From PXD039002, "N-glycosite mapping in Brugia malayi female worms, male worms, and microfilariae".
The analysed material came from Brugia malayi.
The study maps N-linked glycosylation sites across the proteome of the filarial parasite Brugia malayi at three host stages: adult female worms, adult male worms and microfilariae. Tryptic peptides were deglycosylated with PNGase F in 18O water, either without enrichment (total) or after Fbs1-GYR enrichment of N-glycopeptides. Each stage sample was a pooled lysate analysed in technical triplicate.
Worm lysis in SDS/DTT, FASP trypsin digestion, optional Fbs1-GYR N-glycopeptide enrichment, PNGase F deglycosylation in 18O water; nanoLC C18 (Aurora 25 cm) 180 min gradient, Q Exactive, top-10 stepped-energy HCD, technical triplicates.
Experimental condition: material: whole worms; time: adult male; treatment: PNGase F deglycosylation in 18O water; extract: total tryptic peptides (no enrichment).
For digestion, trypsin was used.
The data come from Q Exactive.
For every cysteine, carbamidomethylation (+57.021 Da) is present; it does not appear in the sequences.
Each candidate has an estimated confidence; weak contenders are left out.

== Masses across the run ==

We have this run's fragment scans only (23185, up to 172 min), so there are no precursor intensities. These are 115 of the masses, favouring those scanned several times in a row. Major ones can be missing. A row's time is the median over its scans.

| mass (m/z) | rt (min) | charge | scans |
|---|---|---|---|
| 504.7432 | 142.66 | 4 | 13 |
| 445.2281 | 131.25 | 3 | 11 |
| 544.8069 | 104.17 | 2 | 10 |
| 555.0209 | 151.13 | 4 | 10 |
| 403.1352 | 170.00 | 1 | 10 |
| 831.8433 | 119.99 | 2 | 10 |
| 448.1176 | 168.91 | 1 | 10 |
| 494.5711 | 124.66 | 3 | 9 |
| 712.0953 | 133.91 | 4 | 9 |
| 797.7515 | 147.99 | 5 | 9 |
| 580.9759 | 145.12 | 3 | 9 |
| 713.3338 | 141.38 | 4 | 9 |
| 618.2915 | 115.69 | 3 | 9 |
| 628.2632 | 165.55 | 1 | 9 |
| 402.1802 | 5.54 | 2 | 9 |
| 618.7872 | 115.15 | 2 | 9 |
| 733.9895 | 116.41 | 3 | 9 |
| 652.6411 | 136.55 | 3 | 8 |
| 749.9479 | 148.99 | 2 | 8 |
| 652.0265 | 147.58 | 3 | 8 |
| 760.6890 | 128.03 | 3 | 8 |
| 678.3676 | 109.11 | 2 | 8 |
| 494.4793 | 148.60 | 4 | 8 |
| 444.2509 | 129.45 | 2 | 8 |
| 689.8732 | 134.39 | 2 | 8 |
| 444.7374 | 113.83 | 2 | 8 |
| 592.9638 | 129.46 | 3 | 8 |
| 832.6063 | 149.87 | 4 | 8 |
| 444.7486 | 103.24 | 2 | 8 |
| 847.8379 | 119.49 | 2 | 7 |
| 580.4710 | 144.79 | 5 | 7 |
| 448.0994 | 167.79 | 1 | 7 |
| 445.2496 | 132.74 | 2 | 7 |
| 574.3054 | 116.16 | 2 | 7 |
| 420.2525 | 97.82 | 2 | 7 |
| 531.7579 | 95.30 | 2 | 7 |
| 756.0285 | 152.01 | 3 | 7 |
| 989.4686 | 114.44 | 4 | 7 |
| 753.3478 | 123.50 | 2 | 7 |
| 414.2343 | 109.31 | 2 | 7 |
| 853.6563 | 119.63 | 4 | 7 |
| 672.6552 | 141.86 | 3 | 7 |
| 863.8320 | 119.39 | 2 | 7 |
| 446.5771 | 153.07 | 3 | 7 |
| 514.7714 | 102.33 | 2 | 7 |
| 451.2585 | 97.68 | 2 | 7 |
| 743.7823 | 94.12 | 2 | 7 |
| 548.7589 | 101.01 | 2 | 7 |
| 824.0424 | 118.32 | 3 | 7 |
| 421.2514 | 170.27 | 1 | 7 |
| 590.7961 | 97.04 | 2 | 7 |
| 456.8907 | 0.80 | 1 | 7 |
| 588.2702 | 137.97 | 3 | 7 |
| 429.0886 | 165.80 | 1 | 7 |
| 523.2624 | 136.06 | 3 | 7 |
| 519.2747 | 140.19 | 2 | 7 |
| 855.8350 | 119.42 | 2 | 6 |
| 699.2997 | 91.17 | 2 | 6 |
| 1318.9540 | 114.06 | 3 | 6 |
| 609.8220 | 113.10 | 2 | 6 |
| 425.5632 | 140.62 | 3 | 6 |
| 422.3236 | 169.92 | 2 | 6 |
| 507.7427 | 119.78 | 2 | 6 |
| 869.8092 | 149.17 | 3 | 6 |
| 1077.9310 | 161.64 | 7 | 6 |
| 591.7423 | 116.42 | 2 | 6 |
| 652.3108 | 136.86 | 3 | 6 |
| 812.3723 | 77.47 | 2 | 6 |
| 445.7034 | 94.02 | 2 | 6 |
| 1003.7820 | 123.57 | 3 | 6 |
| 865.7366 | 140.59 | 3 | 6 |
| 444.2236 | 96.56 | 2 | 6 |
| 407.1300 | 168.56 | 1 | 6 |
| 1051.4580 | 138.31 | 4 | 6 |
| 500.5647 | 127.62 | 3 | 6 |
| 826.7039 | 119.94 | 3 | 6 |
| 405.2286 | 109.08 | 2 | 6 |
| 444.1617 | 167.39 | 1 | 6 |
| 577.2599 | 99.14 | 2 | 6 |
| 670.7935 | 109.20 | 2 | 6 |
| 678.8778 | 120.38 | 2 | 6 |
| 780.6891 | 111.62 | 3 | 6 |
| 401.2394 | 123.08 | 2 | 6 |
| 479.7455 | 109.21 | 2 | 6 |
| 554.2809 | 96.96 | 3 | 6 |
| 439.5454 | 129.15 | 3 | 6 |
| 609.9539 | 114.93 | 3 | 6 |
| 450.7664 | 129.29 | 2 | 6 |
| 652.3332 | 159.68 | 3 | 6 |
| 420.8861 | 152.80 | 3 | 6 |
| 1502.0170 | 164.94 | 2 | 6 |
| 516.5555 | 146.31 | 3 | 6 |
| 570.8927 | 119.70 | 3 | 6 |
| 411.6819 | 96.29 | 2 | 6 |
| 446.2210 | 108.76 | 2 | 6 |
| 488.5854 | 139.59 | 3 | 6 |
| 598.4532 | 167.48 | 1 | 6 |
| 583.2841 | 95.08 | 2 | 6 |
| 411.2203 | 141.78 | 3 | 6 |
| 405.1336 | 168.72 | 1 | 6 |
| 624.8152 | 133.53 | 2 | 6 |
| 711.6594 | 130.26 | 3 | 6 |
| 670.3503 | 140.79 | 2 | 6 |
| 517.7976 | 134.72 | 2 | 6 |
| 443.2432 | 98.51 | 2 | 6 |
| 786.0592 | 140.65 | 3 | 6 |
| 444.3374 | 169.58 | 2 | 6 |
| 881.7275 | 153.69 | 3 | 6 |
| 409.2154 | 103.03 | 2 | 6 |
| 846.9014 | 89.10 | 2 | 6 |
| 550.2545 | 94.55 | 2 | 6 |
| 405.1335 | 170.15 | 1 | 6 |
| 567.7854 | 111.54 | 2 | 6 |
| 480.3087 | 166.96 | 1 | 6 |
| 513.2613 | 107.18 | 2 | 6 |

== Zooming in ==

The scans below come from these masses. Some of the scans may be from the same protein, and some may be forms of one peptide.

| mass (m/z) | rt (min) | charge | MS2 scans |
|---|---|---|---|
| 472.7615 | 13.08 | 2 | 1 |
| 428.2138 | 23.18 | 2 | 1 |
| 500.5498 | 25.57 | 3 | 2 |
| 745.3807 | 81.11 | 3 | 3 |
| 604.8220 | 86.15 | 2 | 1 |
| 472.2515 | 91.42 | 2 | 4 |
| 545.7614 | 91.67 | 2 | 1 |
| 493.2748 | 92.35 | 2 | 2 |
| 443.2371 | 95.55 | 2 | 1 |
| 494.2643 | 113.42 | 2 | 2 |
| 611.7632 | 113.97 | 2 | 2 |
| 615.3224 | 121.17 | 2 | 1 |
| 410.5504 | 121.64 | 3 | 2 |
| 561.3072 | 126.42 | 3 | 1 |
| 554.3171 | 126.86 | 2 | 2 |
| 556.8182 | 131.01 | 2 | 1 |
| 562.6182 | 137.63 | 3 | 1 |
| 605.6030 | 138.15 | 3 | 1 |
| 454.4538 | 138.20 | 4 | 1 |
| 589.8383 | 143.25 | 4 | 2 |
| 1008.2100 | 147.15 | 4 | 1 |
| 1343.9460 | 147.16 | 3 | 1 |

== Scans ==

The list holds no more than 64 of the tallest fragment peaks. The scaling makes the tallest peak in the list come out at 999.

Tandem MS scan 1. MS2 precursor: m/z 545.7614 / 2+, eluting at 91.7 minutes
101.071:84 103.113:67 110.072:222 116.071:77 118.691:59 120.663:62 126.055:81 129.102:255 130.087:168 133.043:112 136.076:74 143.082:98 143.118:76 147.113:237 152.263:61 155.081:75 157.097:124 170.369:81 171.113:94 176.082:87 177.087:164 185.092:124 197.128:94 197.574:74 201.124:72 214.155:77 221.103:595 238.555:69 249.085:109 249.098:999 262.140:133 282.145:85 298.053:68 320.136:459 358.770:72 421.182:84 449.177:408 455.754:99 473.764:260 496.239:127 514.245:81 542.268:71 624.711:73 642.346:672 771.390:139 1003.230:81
Best hit: [-17.0265]-QHAEPPSVDK (99%)
Assigned peaks: b2 249.098, y6 642.346, a2 221.103, b3 320.136, b4 449.177, y1-H2O 129.102, y1 147.113, imm(H) 110.072, y1-NH3 130.087, y7 771.390, y2 262.140, internal PPSVD 496.239, internal PS 185.092, internal PS-CO 157.097, internal PPS 282.145, imm(Q) 101.071, a4 421.182

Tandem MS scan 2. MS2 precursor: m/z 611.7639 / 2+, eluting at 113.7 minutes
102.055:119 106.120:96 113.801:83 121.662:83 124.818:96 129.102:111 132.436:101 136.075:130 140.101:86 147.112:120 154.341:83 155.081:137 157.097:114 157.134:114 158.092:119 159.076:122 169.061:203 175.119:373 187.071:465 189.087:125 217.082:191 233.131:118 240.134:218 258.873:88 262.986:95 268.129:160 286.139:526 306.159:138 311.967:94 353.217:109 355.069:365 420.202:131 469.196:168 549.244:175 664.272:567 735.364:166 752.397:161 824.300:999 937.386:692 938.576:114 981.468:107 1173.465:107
Best hit: EGVLCDENMR (99%)
Assigned peaks: y6 824.300, y7 937.386, y5 664.272, b3 286.139, b2 187.071, y1 175.119, b2-H2O 169.061, y4 549.244, y7++ 469.196, b3-H2O 268.129, y2 306.159, y3 420.202, a2 159.076, a1 102.055, y1-NH3 158.092, internal GV 157.097, internal GV-CO 129.102

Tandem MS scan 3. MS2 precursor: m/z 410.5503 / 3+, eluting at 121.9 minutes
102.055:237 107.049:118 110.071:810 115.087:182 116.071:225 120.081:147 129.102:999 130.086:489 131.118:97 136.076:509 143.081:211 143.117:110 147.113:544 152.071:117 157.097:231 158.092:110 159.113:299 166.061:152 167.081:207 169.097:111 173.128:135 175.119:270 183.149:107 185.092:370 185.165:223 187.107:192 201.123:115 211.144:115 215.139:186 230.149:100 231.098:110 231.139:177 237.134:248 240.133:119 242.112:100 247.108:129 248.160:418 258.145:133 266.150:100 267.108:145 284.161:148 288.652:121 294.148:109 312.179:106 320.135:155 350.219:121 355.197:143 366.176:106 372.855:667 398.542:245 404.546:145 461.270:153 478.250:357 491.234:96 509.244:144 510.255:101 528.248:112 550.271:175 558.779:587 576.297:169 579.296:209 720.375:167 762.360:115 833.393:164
Best hit: IVHEATTTETK (99%)
Assigned peaks: y1-H2O 129.102, imm(H) 110.071, y10+++ 372.855, y10++ 558.779, y1 147.113, y1-NH3 130.086, y2 248.160, y4 478.250, imm(E) 102.055, y2-NH3++ 116.071, a2 185.165, y5 579.296, y10-NH3++ 550.271, parent-H2O+++ 404.546, y9++ 509.244, b3 350.219, b4++ 240.133, y8+++ 294.148, internal VHE 366.176, y2-H2O 230.149

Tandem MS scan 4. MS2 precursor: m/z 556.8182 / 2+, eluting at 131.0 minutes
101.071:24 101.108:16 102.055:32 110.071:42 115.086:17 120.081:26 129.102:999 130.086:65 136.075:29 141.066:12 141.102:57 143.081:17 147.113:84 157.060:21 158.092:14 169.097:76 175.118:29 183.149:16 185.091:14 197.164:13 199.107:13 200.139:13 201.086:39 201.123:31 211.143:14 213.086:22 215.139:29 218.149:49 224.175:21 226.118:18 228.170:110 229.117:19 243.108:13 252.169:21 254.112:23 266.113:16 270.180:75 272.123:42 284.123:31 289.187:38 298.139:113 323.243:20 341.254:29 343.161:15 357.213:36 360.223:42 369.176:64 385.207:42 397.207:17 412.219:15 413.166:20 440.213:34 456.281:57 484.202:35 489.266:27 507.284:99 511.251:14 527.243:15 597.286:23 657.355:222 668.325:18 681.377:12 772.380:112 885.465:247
Best hit: VKLDPAEAAAK (99%)
Assigned peaks: y1-H2O 129.102, y9 885.465, y7 657.355, internal PAE 298.139, y8 772.380, b2 228.170, y10++ 507.284, y1 147.113, y1-NH3 130.086, internal PAEA 369.176, b4 456.281, y2 218.149, internal AEA 272.123, y4 360.223, y3 289.187, internal KLD 357.213, internal PAEAA 440.213, imm(E) 102.055, y2-NH3 201.123, internal DPA 284.123, b3 341.254, y5 489.266, internal AEA-H2O 254.112, b3-H2O 323.243, internal DPAE 413.166, internal LDPA 397.207, imm(K) 101.108, internal AEAA 343.161, b2-NH3 211.143, internal PAEAAA 511.251, y2-H2O 200.139

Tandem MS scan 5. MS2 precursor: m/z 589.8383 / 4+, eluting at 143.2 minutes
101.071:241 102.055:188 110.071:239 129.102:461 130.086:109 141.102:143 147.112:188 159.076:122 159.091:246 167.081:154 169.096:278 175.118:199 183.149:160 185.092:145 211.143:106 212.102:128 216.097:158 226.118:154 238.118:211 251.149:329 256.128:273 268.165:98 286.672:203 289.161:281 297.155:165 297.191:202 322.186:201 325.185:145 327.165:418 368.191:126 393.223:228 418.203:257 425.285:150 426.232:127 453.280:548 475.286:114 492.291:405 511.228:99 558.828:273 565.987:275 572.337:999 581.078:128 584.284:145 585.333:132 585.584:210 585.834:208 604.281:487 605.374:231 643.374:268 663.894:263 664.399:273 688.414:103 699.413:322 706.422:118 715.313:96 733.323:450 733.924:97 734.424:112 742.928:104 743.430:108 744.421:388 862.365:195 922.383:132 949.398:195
Best hit: KGPAVPAKPAQAPLASQTAPSAAVK (90%)
Assigned peaks: y6 572.337, b5 453.280, y1-H2O 129.102, internal APSA 327.165, y8 744.421, b15++ 699.413, b2-NH3 169.096, b12++ 558.828, internal APS 256.128, b14++ iso1 664.399, y7 643.374, b14++ 663.894, imm(Q) 101.071, internal APS-H2O 238.118, parent-NH3++++ 585.584, parent-NH3++++ iso1 585.834, y6++ 286.672, internal PAK 297.191, y1 147.112, internal PAQ 297.155, internal GPA 226.118, a5 425.285, internal GPAV 325.185, parent-H2O++++ 585.333, internal PSAAV 426.232, internal PAQA 368.191, y5 475.286, b16-H2O++ iso1 734.424, y1-NH3 130.086, b16++ iso1 743.430, b16++ 742.928, internal PAV 268.165, b16-H2O++ 733.924
Likely also present: LHAAVLTNSEEWENR, 3+, precursor 590.29. Ions: y1 175.118, b2 251.149, y2 289.161, b3 322.186, b4 393.223, y3 418.203, b5 492.291, y4 604.281, b6 605.374, b7 706.422, y5 733.323, y6 862.365, y7 949.398

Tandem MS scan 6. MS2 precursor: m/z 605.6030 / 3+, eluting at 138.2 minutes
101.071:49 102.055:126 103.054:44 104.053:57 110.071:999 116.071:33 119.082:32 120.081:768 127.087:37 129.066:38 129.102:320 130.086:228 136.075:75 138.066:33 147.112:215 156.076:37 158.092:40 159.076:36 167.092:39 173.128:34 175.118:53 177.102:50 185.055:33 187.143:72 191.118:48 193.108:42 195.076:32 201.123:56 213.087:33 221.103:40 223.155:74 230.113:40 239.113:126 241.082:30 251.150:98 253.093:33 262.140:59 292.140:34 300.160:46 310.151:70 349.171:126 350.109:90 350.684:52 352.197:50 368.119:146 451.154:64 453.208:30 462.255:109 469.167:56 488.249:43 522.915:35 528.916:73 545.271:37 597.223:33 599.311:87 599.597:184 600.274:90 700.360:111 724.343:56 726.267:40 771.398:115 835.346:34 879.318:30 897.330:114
Best hit: DDHTQEGGGFATHLSDK (99%)
Assigned peaks: imm(H) 110.071, imm(F) 120.081, y1-H2O 129.102, y1-NH3 130.086, y1 147.112, parent-H2O+++ 599.597, b3 368.119, internal HT 239.113, y3 349.171, imm(E) 102.055, y7 771.398, b9 897.330, y6 700.360, y4 462.255, internal HL 251.150, b3-H2O 350.109, y5 599.311, internal HL-CO 223.155, y15+++ 528.916, internal ATH 310.151, b4-H2O 451.154, y2 262.140, b4 469.167, y14++ 724.343, internal LS 201.123, y6++ 350.684, internal THL 352.197, imm(Q) 101.071, y5++ 300.160, y9++ 488.249, internal HT-H2O 221.103, internal TQ 230.113, b6 726.267, y11++ 545.271, internal ATH-H2O 292.140, internal LS-CO 173.128, internal DH 253.093, b5 597.223, internal HLSD 453.208, b9-H2O 879.318

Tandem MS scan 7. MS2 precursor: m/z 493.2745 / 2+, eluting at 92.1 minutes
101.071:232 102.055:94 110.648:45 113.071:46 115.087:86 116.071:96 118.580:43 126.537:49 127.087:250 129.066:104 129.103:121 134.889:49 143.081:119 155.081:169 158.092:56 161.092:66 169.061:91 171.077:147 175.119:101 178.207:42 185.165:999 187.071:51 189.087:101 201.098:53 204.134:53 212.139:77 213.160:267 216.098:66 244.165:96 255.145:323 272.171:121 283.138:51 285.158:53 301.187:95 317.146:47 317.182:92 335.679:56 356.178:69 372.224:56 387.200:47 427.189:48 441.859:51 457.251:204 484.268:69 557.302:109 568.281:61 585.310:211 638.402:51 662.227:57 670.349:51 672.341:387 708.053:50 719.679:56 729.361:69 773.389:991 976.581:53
Best hit: VITSQGQPR (99%)
Assigned peaks: a2 185.165, y7 773.389, y6 672.341, y2-NH3 255.145, b2 213.160, imm(Q) 101.071, y5 585.310, y4 457.251, internal TS-H2O 171.077, y2 272.171, y1 175.119, internal TS 189.087, parent-H2O++ 484.268, internal TS-CO 161.092, internal SQ 216.098, y5-NH3 568.281, y1-NH3 158.092, internal GQP 283.138, y7++ 387.200, internal TSQ 317.146

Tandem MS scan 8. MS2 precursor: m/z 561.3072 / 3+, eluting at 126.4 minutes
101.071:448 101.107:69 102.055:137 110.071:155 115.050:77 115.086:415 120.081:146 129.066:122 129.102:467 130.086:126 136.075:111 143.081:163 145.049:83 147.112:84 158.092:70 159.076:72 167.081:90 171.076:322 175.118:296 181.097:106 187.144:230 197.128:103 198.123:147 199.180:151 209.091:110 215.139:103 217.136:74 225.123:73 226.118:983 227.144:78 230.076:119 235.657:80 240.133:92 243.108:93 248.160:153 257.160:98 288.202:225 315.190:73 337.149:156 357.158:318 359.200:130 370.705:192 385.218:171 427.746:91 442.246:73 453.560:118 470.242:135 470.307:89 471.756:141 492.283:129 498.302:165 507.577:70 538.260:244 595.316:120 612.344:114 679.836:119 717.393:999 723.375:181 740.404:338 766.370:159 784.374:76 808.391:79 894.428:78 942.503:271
Best hit: KQQINQPQPQMITK (99%)
Assigned peaks: y6 717.393, y1-H2O 129.102, imm(Q) 101.071, b6 740.404, internal PQM 357.158, y8 942.503, b6++ 370.705, b6-NH3 723.375, b3 385.218, b4 498.302, y2 248.160, b2-H2O++ 120.081, y8++ 471.756, internal PQMI 470.242, y6++ 359.200, y4 492.283, y1-NH3 130.086, b5-NH3 595.316, b5 612.344, b2 257.160, b2-NH3 240.133, a4 470.307, y1 147.112, a1 101.107

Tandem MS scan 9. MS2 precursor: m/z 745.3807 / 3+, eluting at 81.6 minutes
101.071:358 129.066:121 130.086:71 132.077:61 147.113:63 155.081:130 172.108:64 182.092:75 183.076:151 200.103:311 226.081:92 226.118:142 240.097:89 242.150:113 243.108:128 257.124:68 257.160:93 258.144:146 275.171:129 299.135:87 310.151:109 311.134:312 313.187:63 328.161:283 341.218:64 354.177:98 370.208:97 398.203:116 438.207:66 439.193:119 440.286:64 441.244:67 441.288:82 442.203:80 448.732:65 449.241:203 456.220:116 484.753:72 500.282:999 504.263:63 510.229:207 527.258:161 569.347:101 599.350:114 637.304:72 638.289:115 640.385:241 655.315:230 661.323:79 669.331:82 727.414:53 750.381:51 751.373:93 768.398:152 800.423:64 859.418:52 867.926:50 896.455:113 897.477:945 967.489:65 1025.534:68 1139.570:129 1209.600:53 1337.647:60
Best hit: QAQQAQIQAQNQPSNVPQQK (99%)
Assigned peaks: y4 500.282, y8 897.477, a1 101.071, b3-NH3 311.134, b2 200.103, b3 328.161, b6 655.315, b5-NH3 510.229, y8++ 449.241, b5 527.258, b7 768.398, b2-NH3 183.076, y2-NH3 258.144, internal QP 226.118, y10 1139.570, y2 275.171, internal QN 243.108, b4-NH3 439.193, internal PSNV 398.203, b4 456.220, b6-NH3 638.289, y5 599.350, b8 896.455, internal QI 242.150, b3-H2O 310.151, internal PQQ 354.177, internal QIQ 370.208, b7-NH3 751.373, y2-H2O 257.160, internal PSN 299.135, internal QAQN 442.203, y12-NH3++ 661.323, b2-H2O 182.092, b6-H2O 637.304, y1-NH3 130.086, y9 1025.534, internal QQ 257.124, internal QAQI 441.244, b4-H2O 438.207, b9 967.489, a2 172.108, y7 800.423, internal AQI 313.187, y9-H2O++ 504.263, y1 147.113, b12 1337.647, b11 1209.600, b7-H2O 750.381

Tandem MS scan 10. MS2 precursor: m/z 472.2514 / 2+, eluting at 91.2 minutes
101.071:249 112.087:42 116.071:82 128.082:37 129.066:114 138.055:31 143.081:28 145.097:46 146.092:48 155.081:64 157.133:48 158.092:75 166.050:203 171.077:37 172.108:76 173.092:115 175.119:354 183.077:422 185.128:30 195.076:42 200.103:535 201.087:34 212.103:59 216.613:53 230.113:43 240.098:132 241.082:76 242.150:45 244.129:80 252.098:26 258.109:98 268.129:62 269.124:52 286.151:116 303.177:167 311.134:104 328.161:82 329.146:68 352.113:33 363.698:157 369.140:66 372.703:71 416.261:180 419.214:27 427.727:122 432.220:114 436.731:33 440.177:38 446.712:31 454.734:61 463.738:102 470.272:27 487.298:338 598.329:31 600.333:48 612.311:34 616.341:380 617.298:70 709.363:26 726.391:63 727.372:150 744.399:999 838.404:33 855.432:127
Best hit: AQQEALQR (99%)
Assigned peaks: y6 744.399, b2 200.103, b2-NH3 183.077, y5 616.341, y1 175.119, y4 487.298, imm(Q) 101.071, y3 416.261, y2 303.177, y6-H2O++ 363.698, y6-NH3 727.372, internal QE-H2O 240.098, y7-NH3 855.432, y7-H2O++ 427.727, y2-NH3 286.151, internal EA-CO 173.092, b3-NH3 311.134, parent-NH3++ 463.738, internal QE 258.109, b3 328.161, a2 172.108, y1-NH3 158.092, y6++ 372.703, internal QEA 329.146, y6-H2O 726.391, internal AL-CO 157.133, internal LQ 242.150, internal QE-CO 230.113, imm(R-NH3) 112.087, b4-NH3 440.177, internal EA 201.087, y7++ 436.731, y5-H2O 598.329, internal AL 185.128, y4-NH3 470.272

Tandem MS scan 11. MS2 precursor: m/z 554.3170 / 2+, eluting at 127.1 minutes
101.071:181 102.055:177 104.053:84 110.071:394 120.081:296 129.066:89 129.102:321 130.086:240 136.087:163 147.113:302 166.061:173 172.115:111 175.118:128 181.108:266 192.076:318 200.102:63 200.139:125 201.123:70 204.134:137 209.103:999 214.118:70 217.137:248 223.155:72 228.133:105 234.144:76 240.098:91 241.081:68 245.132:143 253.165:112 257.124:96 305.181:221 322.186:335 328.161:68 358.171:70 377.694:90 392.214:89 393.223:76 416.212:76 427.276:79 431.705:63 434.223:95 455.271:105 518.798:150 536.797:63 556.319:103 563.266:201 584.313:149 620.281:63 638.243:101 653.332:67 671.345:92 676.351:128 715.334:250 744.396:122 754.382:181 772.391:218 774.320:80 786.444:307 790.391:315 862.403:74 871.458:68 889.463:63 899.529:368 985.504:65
Best hit: AHLAQQQAIK (99%)
Assigned peaks: b2 209.103, imm(H) 110.071, y8 899.529, b3 322.186, y1-H2O 129.102, y7 786.444, y1 147.113, a2 181.108, y1-NH3 130.086, imm(Q) 101.071, y9++ 518.798, b8-NH3++ 416.212, b4 393.223, internal AQQ 328.161
Likely also present: IRGQESTVNLEETGK, 3+, precursor 554.29. Ions: y2 204.134, y3 305.181, y4 434.223, b4 455.271, y5 563.266, b5 584.313, b6 671.345, y6 676.351, b7 772.391, y7 790.391, b8 871.458, y8 889.463, b9 985.504

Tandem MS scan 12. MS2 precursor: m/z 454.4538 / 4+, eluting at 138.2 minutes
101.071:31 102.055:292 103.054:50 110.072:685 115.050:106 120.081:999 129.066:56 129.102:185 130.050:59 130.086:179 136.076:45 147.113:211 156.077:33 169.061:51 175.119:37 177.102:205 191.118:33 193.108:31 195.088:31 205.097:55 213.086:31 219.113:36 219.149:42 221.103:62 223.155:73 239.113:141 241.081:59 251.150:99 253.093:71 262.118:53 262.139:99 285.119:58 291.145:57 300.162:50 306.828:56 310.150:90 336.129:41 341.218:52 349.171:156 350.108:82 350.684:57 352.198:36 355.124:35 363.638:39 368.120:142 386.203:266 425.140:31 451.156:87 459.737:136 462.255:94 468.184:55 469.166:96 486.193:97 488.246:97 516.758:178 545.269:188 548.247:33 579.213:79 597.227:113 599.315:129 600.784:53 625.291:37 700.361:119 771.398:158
Same neutral mass as scan 6, in a different charge state and at about the same time. Shared peaks include that scan's y4, y5, y5++, y6, y6++, y7, y9++ and y11++.
Best hit: DDHTQEGGGFATHLSDK (99%)
Assigned peaks: imm(F) 120.081, imm(H) 110.072, imm(E) 102.055, y7++ 386.203, y1 147.113, internal GF-CO 177.102, y11++ 545.269, y1-H2O 129.102, y1-NH3 130.086, y10++ 516.758, y7 771.398, y3 349.171, b3 368.120, internal HT 239.113, y8++ 459.737, y5 599.315, y6 700.361, b5 597.227, internal GG 115.050, y2 262.139, internal HL 251.150, y9++ 488.246, b4 469.166, y4 462.255, internal ATH 310.150, b4-H2O 451.156, b3-H2O 350.108, b5-H2O 579.213, internal HL-CO 223.155, internal DH 253.093, internal HT-H2O 221.103, y6++ 350.684, y8+++ 306.828, internal GF 205.097, y12-H2O++ 600.784, internal GGF 262.118, y5++ 300.162, b6++ 363.638, internal FA 219.113, internal THL 352.198, b6-NH3++ 355.124, internal FA-CO 191.118, imm(Q) 101.071

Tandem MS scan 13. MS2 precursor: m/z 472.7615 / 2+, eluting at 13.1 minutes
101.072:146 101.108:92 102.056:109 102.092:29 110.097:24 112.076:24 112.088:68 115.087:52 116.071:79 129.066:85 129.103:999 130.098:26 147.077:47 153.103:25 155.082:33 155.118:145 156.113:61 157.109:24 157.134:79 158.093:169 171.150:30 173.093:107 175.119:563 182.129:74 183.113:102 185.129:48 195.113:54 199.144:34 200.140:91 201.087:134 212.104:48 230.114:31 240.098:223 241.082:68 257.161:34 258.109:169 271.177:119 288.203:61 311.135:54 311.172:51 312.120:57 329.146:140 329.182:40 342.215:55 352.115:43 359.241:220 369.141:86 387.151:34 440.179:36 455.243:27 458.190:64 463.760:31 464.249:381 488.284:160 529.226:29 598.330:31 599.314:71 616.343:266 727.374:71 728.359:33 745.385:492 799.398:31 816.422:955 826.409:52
Best hit: KAEQEALR (99%)
Assigned peaks: y7 816.422, y1 175.119, y6 745.385, parent-NH3++ 464.249, y5 616.343, internal EQ-H2O 240.098, y3 359.241, y1-NH3 158.093, internal EQ 258.109, y4 488.284, imm(Q) 101.072, internal AEQ 329.146, internal AE 201.087, y2-NH3 271.177, imm(E) 102.056, internal AE-CO 173.093, b2-NH3 183.113, a1 101.108, b2 200.140, internal EQE-H2O 369.141, internal AL-CO 157.134, b2-H2O 182.129, y5-NH3 599.314, y6-H2O 727.374, imm(R-NH3) 112.088, internal AEQE 458.190, y2 288.203, y3-NH3 342.215, internal AEQ-H2O 311.135, b3-H2O 311.172, internal AL 185.129, b3 329.182, internal EQE 387.151, y6-NH3 728.359, internal EQ-CO 230.114, y7-NH3 799.398, parent-H2O++ 463.760, y5-H2O 598.330, y1-H2O 157.109

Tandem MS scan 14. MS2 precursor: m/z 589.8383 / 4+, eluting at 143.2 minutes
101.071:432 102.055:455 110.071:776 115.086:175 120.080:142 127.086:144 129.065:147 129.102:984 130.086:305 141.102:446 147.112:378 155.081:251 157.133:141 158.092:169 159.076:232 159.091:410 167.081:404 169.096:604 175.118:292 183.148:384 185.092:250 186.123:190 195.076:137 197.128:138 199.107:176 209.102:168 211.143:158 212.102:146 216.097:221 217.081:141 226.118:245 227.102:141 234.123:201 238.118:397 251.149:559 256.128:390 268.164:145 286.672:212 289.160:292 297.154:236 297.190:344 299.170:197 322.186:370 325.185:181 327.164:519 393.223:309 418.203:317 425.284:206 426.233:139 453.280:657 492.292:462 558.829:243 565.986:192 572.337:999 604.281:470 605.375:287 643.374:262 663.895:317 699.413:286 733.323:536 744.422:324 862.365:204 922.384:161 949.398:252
Same precursor as scan 5 and at about the same time. The peaks in common include that scan's b12++, b14++, b15++, y1, y6, y6++, y7 and y8.
Best hit: KGPAVPAKPAQAPLASQTAPSAAVK (90%)
Assigned peaks: y6 572.337, y1-H2O 129.102, b5 453.280, b2-NH3 169.096, internal APSA 327.164, imm(Q) 101.071, internal APS-H2O 238.118, internal APS 256.128, y1 147.112, internal PAK 297.190, y8 744.422, b14++ 663.895, y1-NH3 130.086, b15++ 699.413, y7 643.374, internal GPA 226.118, b12++ 558.829, internal PAQ 297.154, y6++ 286.672, a5 425.284, b2 186.123, internal GPAV 325.185, internal PAV 268.164, internal PSAAV 426.233
Likely also present: LHAAVLTNSEEWENR, 3+, precursor 590.29. Ions: y1 175.118, b2 251.149, y2 289.160, b3 322.186, b4 393.223, y3 418.203, b5 492.292, y4 604.281, b6 605.375, y5 733.323, y6 862.365, y7 949.398

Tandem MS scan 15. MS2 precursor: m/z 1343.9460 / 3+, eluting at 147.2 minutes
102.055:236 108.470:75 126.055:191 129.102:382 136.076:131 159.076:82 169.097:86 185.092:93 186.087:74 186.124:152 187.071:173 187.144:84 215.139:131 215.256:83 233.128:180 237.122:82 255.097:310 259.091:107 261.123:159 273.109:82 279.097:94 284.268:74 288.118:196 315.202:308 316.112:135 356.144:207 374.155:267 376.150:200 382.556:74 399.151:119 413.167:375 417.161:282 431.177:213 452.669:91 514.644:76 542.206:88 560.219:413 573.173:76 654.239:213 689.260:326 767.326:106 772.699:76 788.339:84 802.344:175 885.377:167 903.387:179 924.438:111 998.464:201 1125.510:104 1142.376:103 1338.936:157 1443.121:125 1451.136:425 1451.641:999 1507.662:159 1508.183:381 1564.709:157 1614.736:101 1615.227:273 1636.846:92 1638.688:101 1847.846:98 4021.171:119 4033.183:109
Best hit: [+42.0106]-TETGEEITLLPYDYDIGDDGGGKDTETGDGTSNAGKPAK (90%)
Assigned peaks: y29++ iso1 1451.641, y29++ 1451.136, b5 560.219, y1-H2O 129.102, b4-H2O 413.167, b6 689.260, b2-H2O 255.097, y3 315.202, internal ETGE 417.161, y32++ iso1 1615.227, b3 374.155, imm(E) 102.055, internal PYDYD 654.239, b4 431.177, b3-H2O 356.144, b9-H2O 998.464, internal PYD 376.150, internal ETG 288.118, b8 903.387, b7 802.344, b8-H2O 885.377, y30++ 1507.662, internal GEE 316.112, imm(Y) 136.076, y20++ 924.438, internal PYDYDI 767.326, y32++ 1614.736, b5-H2O 542.206, b2 273.109

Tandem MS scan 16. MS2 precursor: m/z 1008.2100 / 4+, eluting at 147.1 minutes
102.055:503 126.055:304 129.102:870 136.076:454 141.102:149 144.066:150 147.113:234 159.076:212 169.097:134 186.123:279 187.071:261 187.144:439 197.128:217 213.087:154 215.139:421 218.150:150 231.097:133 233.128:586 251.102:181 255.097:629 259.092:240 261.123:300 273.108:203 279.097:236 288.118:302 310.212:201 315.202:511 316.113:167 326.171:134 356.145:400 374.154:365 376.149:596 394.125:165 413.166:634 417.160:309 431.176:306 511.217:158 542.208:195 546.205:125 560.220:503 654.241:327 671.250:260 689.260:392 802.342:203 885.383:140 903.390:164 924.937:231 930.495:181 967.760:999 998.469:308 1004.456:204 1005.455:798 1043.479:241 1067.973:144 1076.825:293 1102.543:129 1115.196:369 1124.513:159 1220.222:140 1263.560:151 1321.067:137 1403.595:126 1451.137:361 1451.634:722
Same neutral mass as scan 15, in a different charge state and at about the same time. Shared peaks include that scan's b3, b4, b5, b6, b7, b8, y3 and y29++.
Best hit: [+42.0106]-TETGEEITLLPYDYDIGDDGGGKDTETGDGTSNAGKPAK (99%)
Assigned peaks: y29+++ 967.760, y1-H2O 129.102, y30+++ 1005.455, y29++ iso1 1451.634, b4-H2O 413.166, b2-H2O 255.097, internal PYD 376.149, internal PY-CO 233.128, y3 315.202, imm(E) 102.055, b5 560.220, imm(Y) 136.076, internal IT-CO 187.144, internal IT 215.139, b3-H2O 356.145, b6 689.260, b3 374.154, y29++ 1451.137, internal PYDYD 654.241, internal ETGE 417.160, b9-H2O 998.469, b4 431.176, internal ETG 288.118, internal PY 261.123, y32+++ 1076.825, internal GK 186.123, internal GE 187.071, b6-H2O 671.250, internal EE 259.092, internal YD 279.097, y1 147.113, internal IT-H2O 197.128, internal TG 159.076, b2 273.108, b7 802.342, b5-H2O 542.208, internal YD-CO 251.102, y10 930.495, internal GEE 316.113, internal DYD 394.125, b8 903.390, y24++ 1124.513, internal ET-H2O 213.087, y26++ 1263.560, b1 144.066, y2 218.150, internal PA-CO 141.102, y23++ 1067.973, b8-H2O 885.383, y27++ 1321.067, internal PA 169.097, internal ET 231.097, y12 1102.543

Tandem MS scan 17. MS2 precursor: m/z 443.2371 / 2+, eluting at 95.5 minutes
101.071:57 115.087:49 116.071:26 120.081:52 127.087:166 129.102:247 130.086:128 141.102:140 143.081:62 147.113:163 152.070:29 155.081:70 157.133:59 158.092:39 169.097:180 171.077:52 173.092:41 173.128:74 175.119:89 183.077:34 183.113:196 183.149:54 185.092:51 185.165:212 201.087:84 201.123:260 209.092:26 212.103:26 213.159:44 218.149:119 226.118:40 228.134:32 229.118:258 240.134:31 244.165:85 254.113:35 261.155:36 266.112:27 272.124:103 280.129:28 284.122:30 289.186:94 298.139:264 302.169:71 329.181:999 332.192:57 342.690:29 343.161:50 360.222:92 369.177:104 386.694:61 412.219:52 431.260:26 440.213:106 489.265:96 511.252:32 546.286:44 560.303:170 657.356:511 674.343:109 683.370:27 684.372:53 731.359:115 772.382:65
Relative to scan 4, this peptide measures about 227.16 Da lighter. The peaks in common include scan 4's y1, y2, y3, y4, y5, y7 and y8. Moved by the same mass: scan 4's b4 to 229.118 (b2 here).
Best hit: LDPAEAAAK (99%)
Assigned peaks: y7++ 329.181, y7 657.356, internal PAE 298.139, a2 201.123, b2 229.118, y1-H2O 129.102, internal PA 169.097, y6 560.303, y1 147.113, internal PA-CO 141.102, y1-NH3 130.086, y2 218.149, internal PAEAA 440.213, internal PAEA 369.177, internal AEA 272.124, y5 489.265, y3 289.186, y4 360.222, internal AE 201.087, y8 772.382, internal AA 143.081, y8++ 386.694, internal AEAA 343.161, internal AA-CO 115.087, internal AE-CO 173.092, internal AEA-H2O 254.113, internal AE-H2O 183.077, internal PAEAAA 511.252, internal DPA 284.122, internal PAE-H2O 280.129
Likely also present: LVQDVANK, 2+, precursor 443.75. Ions: b2 213.159, y2 261.155, y3 332.192, y4 431.260, y5 546.286, y6 674.343

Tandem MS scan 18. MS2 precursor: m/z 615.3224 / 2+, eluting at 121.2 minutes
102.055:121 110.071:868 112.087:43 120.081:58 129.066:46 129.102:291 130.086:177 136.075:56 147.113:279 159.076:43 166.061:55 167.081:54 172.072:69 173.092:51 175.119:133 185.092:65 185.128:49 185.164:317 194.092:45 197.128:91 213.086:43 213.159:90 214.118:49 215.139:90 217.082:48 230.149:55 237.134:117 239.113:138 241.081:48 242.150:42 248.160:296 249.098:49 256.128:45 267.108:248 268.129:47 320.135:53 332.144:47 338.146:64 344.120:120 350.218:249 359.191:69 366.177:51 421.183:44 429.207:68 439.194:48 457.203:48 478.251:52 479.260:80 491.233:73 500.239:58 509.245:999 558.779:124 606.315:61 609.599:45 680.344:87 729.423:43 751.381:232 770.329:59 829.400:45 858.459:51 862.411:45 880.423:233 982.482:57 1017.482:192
Same neutral mass as scan 3, at another charge. Shared peaks include that scan's b3, y1, y2, y4, y9++ and y10++.
Best hit: IVHEATTTETK (99%)
Assigned peaks: y9++ 509.245, imm(H) 110.071, a2 185.164, y2 248.160, y1-H2O 129.102, y1 147.113, b3 350.218, internal HE 267.108, y8 880.423, y7 751.381, y9 1017.482, y1-NH3 130.086, internal HE-CO 239.113, y10++ 558.779, imm(E) 102.055, internal VH 237.134, b2 213.159, y6 680.344, b4 479.260, y3-H2O 359.191, internal HEA 338.146, parent-H2O++ 606.315, y9-H2O++ 500.239, b9 982.482, y2-H2O 230.149, internal HEA-H2O 320.135, y4 478.251, internal AT 173.092, internal VHE 366.177, internal HE-H2O 249.098, internal HEAT 439.194, internal TTE 332.144, y8-H2O 862.411

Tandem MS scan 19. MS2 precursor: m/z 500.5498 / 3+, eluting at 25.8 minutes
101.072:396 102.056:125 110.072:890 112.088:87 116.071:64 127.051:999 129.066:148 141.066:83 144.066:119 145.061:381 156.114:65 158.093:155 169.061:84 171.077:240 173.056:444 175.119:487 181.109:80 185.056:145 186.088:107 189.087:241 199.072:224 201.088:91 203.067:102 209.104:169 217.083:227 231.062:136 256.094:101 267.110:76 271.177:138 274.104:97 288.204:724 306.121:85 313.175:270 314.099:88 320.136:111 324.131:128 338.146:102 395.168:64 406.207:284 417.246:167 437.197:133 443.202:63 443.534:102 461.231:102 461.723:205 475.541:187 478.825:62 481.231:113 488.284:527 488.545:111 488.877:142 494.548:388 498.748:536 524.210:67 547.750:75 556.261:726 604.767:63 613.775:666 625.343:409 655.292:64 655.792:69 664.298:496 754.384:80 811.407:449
Best hit: GDTDN[+0.9840]GQGEHAELR (99%)
Assigned peaks: imm(H) 110.072, y10++ 556.261, y2 288.204, y11++ 613.775, y9++ 498.748, y4 488.284, y12++ 664.298, y1 175.119, y7 811.407, b2 173.056, y5 625.343, imm(Q) 101.072, parent-H2O+++ 494.548, a2 145.061, y7++ 406.207, y5++ 313.175, internal DT-CO 189.087, internal DT 217.083, internal DT-H2O 199.072, y8-NH3++ 461.723, internal HA 209.104, y3 417.246, y1-NH3 158.093, y2-NH3 271.177, internal DN[+0.9840] 231.062, internal GEH 324.131, imm(E) 102.056, internal EHA-H2O 320.136, internal GQ 186.088, internal EHA 338.146, internal DN[+0.9840]-CO 203.067, y12+++ iso1 443.534, y8-H2O++ 461.231, b3-H2O 256.094, b3 274.104, internal AE 201.088, imm(R-NH3) 112.088, internal GEH-H2O 306.121, internal HA-CO 181.109, y6 754.384, internal EH 267.110, y10-NH3++ 547.750, y12-H2O++ iso1 655.792, internal GEHA 395.168, y12-H2O++ 655.292, y12+++ 443.202, y11-H2O++ 604.767

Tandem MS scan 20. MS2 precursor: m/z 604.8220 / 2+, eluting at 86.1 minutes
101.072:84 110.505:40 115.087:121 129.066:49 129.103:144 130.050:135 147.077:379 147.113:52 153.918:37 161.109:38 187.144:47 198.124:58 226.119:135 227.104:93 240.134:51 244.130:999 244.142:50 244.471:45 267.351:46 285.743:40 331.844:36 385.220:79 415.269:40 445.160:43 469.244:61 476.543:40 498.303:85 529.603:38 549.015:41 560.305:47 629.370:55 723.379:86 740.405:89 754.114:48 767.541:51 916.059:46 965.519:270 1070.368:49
Compared with scan 8, this peptide measures about 473.27 Da lighter. Shared peaks include that scan's b3, b4 and b6. Moved by the same mass: scan 8's y6 to 244.130 (y2 here), y8 to 469.244 (y4 here).
Best hit: KQQINQPQPQ (99%)
Assigned peaks: y2 244.130, y1 147.077, b8 965.519, y1-NH3 130.050, y2-H2O 226.119, y2-NH3 227.104, b6 740.405, b6-NH3 723.379, b4 498.303, imm(Q) 101.072, b3 385.220, y4 469.244, b2-NH3 240.134, y1-H2O 129.066

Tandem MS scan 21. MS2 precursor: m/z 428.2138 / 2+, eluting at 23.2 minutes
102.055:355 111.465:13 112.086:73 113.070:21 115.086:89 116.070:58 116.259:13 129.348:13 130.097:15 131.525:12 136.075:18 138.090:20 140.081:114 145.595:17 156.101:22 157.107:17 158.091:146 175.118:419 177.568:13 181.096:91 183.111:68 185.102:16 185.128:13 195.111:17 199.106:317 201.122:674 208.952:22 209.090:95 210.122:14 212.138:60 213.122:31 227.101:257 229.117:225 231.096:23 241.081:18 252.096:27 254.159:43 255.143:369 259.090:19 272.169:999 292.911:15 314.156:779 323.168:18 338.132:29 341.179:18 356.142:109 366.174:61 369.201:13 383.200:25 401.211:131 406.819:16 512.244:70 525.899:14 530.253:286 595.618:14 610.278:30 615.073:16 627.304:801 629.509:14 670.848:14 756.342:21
Best hit: VEPEEPR (99%)
Assigned peaks: y2 272.169, y5 627.304, y5++ 314.156, a2 201.122, y1 175.118, y2-NH3 255.143, imm(E) 102.055, internal EP-CO 199.106, y4 530.253, internal EP 227.101, b2 229.117, y1-NH3 158.091, y3 401.211, internal EPE 356.142, internal EP-H2O 209.090, imm(R-NH3) 112.086, y4-H2O 512.244, y2-H2O 254.159, y5-NH3 610.278, internal EPE-H2O 338.132, y3-H2O 383.200, internal EE-CO 231.096, y6 756.342, internal EE 259.090, internal EE-H2O 241.081, y1-H2O 157.107

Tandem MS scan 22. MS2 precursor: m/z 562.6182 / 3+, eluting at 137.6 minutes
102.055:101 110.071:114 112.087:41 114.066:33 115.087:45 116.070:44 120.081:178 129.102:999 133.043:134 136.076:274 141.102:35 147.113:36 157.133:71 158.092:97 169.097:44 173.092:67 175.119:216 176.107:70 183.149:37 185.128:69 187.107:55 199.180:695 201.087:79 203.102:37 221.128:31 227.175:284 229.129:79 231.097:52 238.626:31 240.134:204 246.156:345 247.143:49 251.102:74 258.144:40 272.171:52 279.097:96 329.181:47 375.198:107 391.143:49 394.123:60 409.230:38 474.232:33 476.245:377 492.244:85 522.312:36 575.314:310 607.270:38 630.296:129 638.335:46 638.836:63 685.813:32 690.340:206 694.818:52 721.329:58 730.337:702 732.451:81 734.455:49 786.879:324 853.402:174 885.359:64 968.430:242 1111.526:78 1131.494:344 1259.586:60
Best hit: ILAEKYDYDVTEAR (99%)
Assigned peaks: y12++ 730.337, a2 199.180, y4 476.245, y2 246.156, y9 1131.494, y13++ 786.879, y5 575.314, b2 227.175, imm(Y) 136.076, y8 968.430, y1 175.119, y6 690.340, internal EK-H2O 240.134, y7 853.402, y10++ 630.296, y3 375.198, imm(E) 102.055, y1-NH3 158.092, internal YD 279.097, internal AEKY 492.244, y2-NH3 229.129, internal AE 201.087, b9 1111.526, internal YD-CO 251.102, internal LA-CO 157.133, internal LA 185.128, internal AE-CO 173.092, y10 1259.586, internal DYD 394.123, y12-H2O++ 721.329, y11++ 694.818, internal TE 231.097, internal AEK 329.181, imm(R-NH3) 112.087, internal EK 258.144, internal TE-CO 203.102, y11-H2O++ 685.813, y4++ 238.626

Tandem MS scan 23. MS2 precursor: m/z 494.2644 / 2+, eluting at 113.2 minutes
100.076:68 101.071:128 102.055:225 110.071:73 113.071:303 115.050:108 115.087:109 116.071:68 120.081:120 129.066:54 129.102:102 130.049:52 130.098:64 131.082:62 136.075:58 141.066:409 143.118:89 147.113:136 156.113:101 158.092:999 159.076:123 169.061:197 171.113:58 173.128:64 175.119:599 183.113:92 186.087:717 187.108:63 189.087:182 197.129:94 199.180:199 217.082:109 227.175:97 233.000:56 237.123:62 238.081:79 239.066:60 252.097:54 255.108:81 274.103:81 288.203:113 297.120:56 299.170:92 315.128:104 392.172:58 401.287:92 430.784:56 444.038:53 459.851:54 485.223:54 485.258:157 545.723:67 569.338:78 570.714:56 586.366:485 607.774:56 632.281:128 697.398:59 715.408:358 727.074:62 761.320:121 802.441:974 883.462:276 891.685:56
Best hit: NASEGQLLR (99%)
Assigned peaks: a2 158.092, y7 802.441, b2 186.087, y1 175.119, y5 586.366, internal AS-H2O 141.066, y6 715.408, imm(E) 102.055, internal LL-CO 199.180, b2-NH3 169.061, internal SE-CO 189.087, parent-H2O++ 485.258, imm(Q) 101.071, internal AS 159.076, y2 288.203, internal SE 217.082, internal EGQ 315.128, internal LL 227.175, y3 401.287, internal GQL 299.170, b3-H2O 255.108, internal SEG 274.103, y5-NH3 569.338, internal AS-CO 131.082, y6-H2O 697.398, internal EGQ-H2O 297.120

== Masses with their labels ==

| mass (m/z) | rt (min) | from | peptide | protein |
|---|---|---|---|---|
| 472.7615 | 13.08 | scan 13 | KAEQEALR | Bm6544 (A0A0I9N4S2) |
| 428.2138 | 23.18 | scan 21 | VEPEEPR | Bm10549 (A0A0K0INM4) |
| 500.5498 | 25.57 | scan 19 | GDTDN[+0.9840]GQGEHAELR | Bm10549 (A0A0K0INM4) |
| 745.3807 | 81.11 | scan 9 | QAQQAQIQAQNQPSNVPQQK | Bm6544 (A0A0I9N4S2) |
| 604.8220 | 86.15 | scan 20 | KQQINQPQPQ | Bm6544 (A0A0I9N4S2) |
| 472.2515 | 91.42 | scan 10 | AQQEALQR | Bm6544 (A0A0I9N4S2) |
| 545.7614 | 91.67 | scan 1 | [-17.0265]-QHAEPPSVDK | Bm10549 (A0A0K0INM4) |
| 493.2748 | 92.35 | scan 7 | VITSQGQPR | Bm6544 (A0A0I9N4S2) |
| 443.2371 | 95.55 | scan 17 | LDPAEAAAK | Bm6544 (A0A0I9N4S2) |
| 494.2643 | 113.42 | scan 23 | NASEGQLLR | Bm10549 (A0A0K0INM4) |
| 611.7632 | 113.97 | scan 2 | EGVLCDENMR | bma-eef-2 |
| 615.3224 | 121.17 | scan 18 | IVHEATTTETK | Bm6544 (A0A0I9N4S2) |
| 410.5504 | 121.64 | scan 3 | IVHEATTTETK | Bm6544 (A0A0I9N4S2) |
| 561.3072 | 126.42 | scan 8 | KQQINQPQPQMITK | Bm6544 (A0A0I9N4S2) |
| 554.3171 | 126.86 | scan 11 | AHLAQQQAIK | Bm6544 (A0A0I9N4S2) |
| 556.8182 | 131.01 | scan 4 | VKLDPAEAAAK | Bm6544 (A0A0I9N4S2) |
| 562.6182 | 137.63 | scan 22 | ILAEKYDYDVTEAR | bma-eef-2 |
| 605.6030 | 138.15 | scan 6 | DDHTQEGGGFATHLSDK | Bm10549 (A0A0K0INM4) |
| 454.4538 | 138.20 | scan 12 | DDHTQEGGGFATHLSDK | Bm10549 (A0A0K0INM4) |
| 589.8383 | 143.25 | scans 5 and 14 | KGPAVPAKPAQAPLASQTAPSAAVK | Bm6544 (A0A0I9N4S2) |
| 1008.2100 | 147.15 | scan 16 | [+42.0106]-TETGEEITLLPYDYDIGDDGGGKDTETGDGTSNAGKPAK | Bm10549 (A0A0K0INM4) |
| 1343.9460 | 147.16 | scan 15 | [+42.0106]-TETGEEITLLPYDYDIGDDGGGKDTETGDGTSNAGKPAK | Bm10549 (A0A0K0INM4) |

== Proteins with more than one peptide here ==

- Scans 1, 6, 12, 15, 16, 19, 21 and 23: 6 peptides of Bm10549 (Bm10549, A0A0K0INM4). These scans cover residues 2-66, 72-95 and 100-106 of its 359 residues.
- Scans 2 and 22: 2 peptides of BMA-EEF-2 (bma-eef-2, A0A0H5S693). These scans cover residues 628-641 and 683-692 of its 852 residues.
- Scans 3, 4, 5, 7, 8, 9, 10, 11, 13, 14, 17, 18 and 20: 11 peptides of Bm6544 (Bm6544, A0A0I9N4S2). These scans cover residues 68-98, 124-141, 223-230, 253-286 and 313-337 of its 665 residues.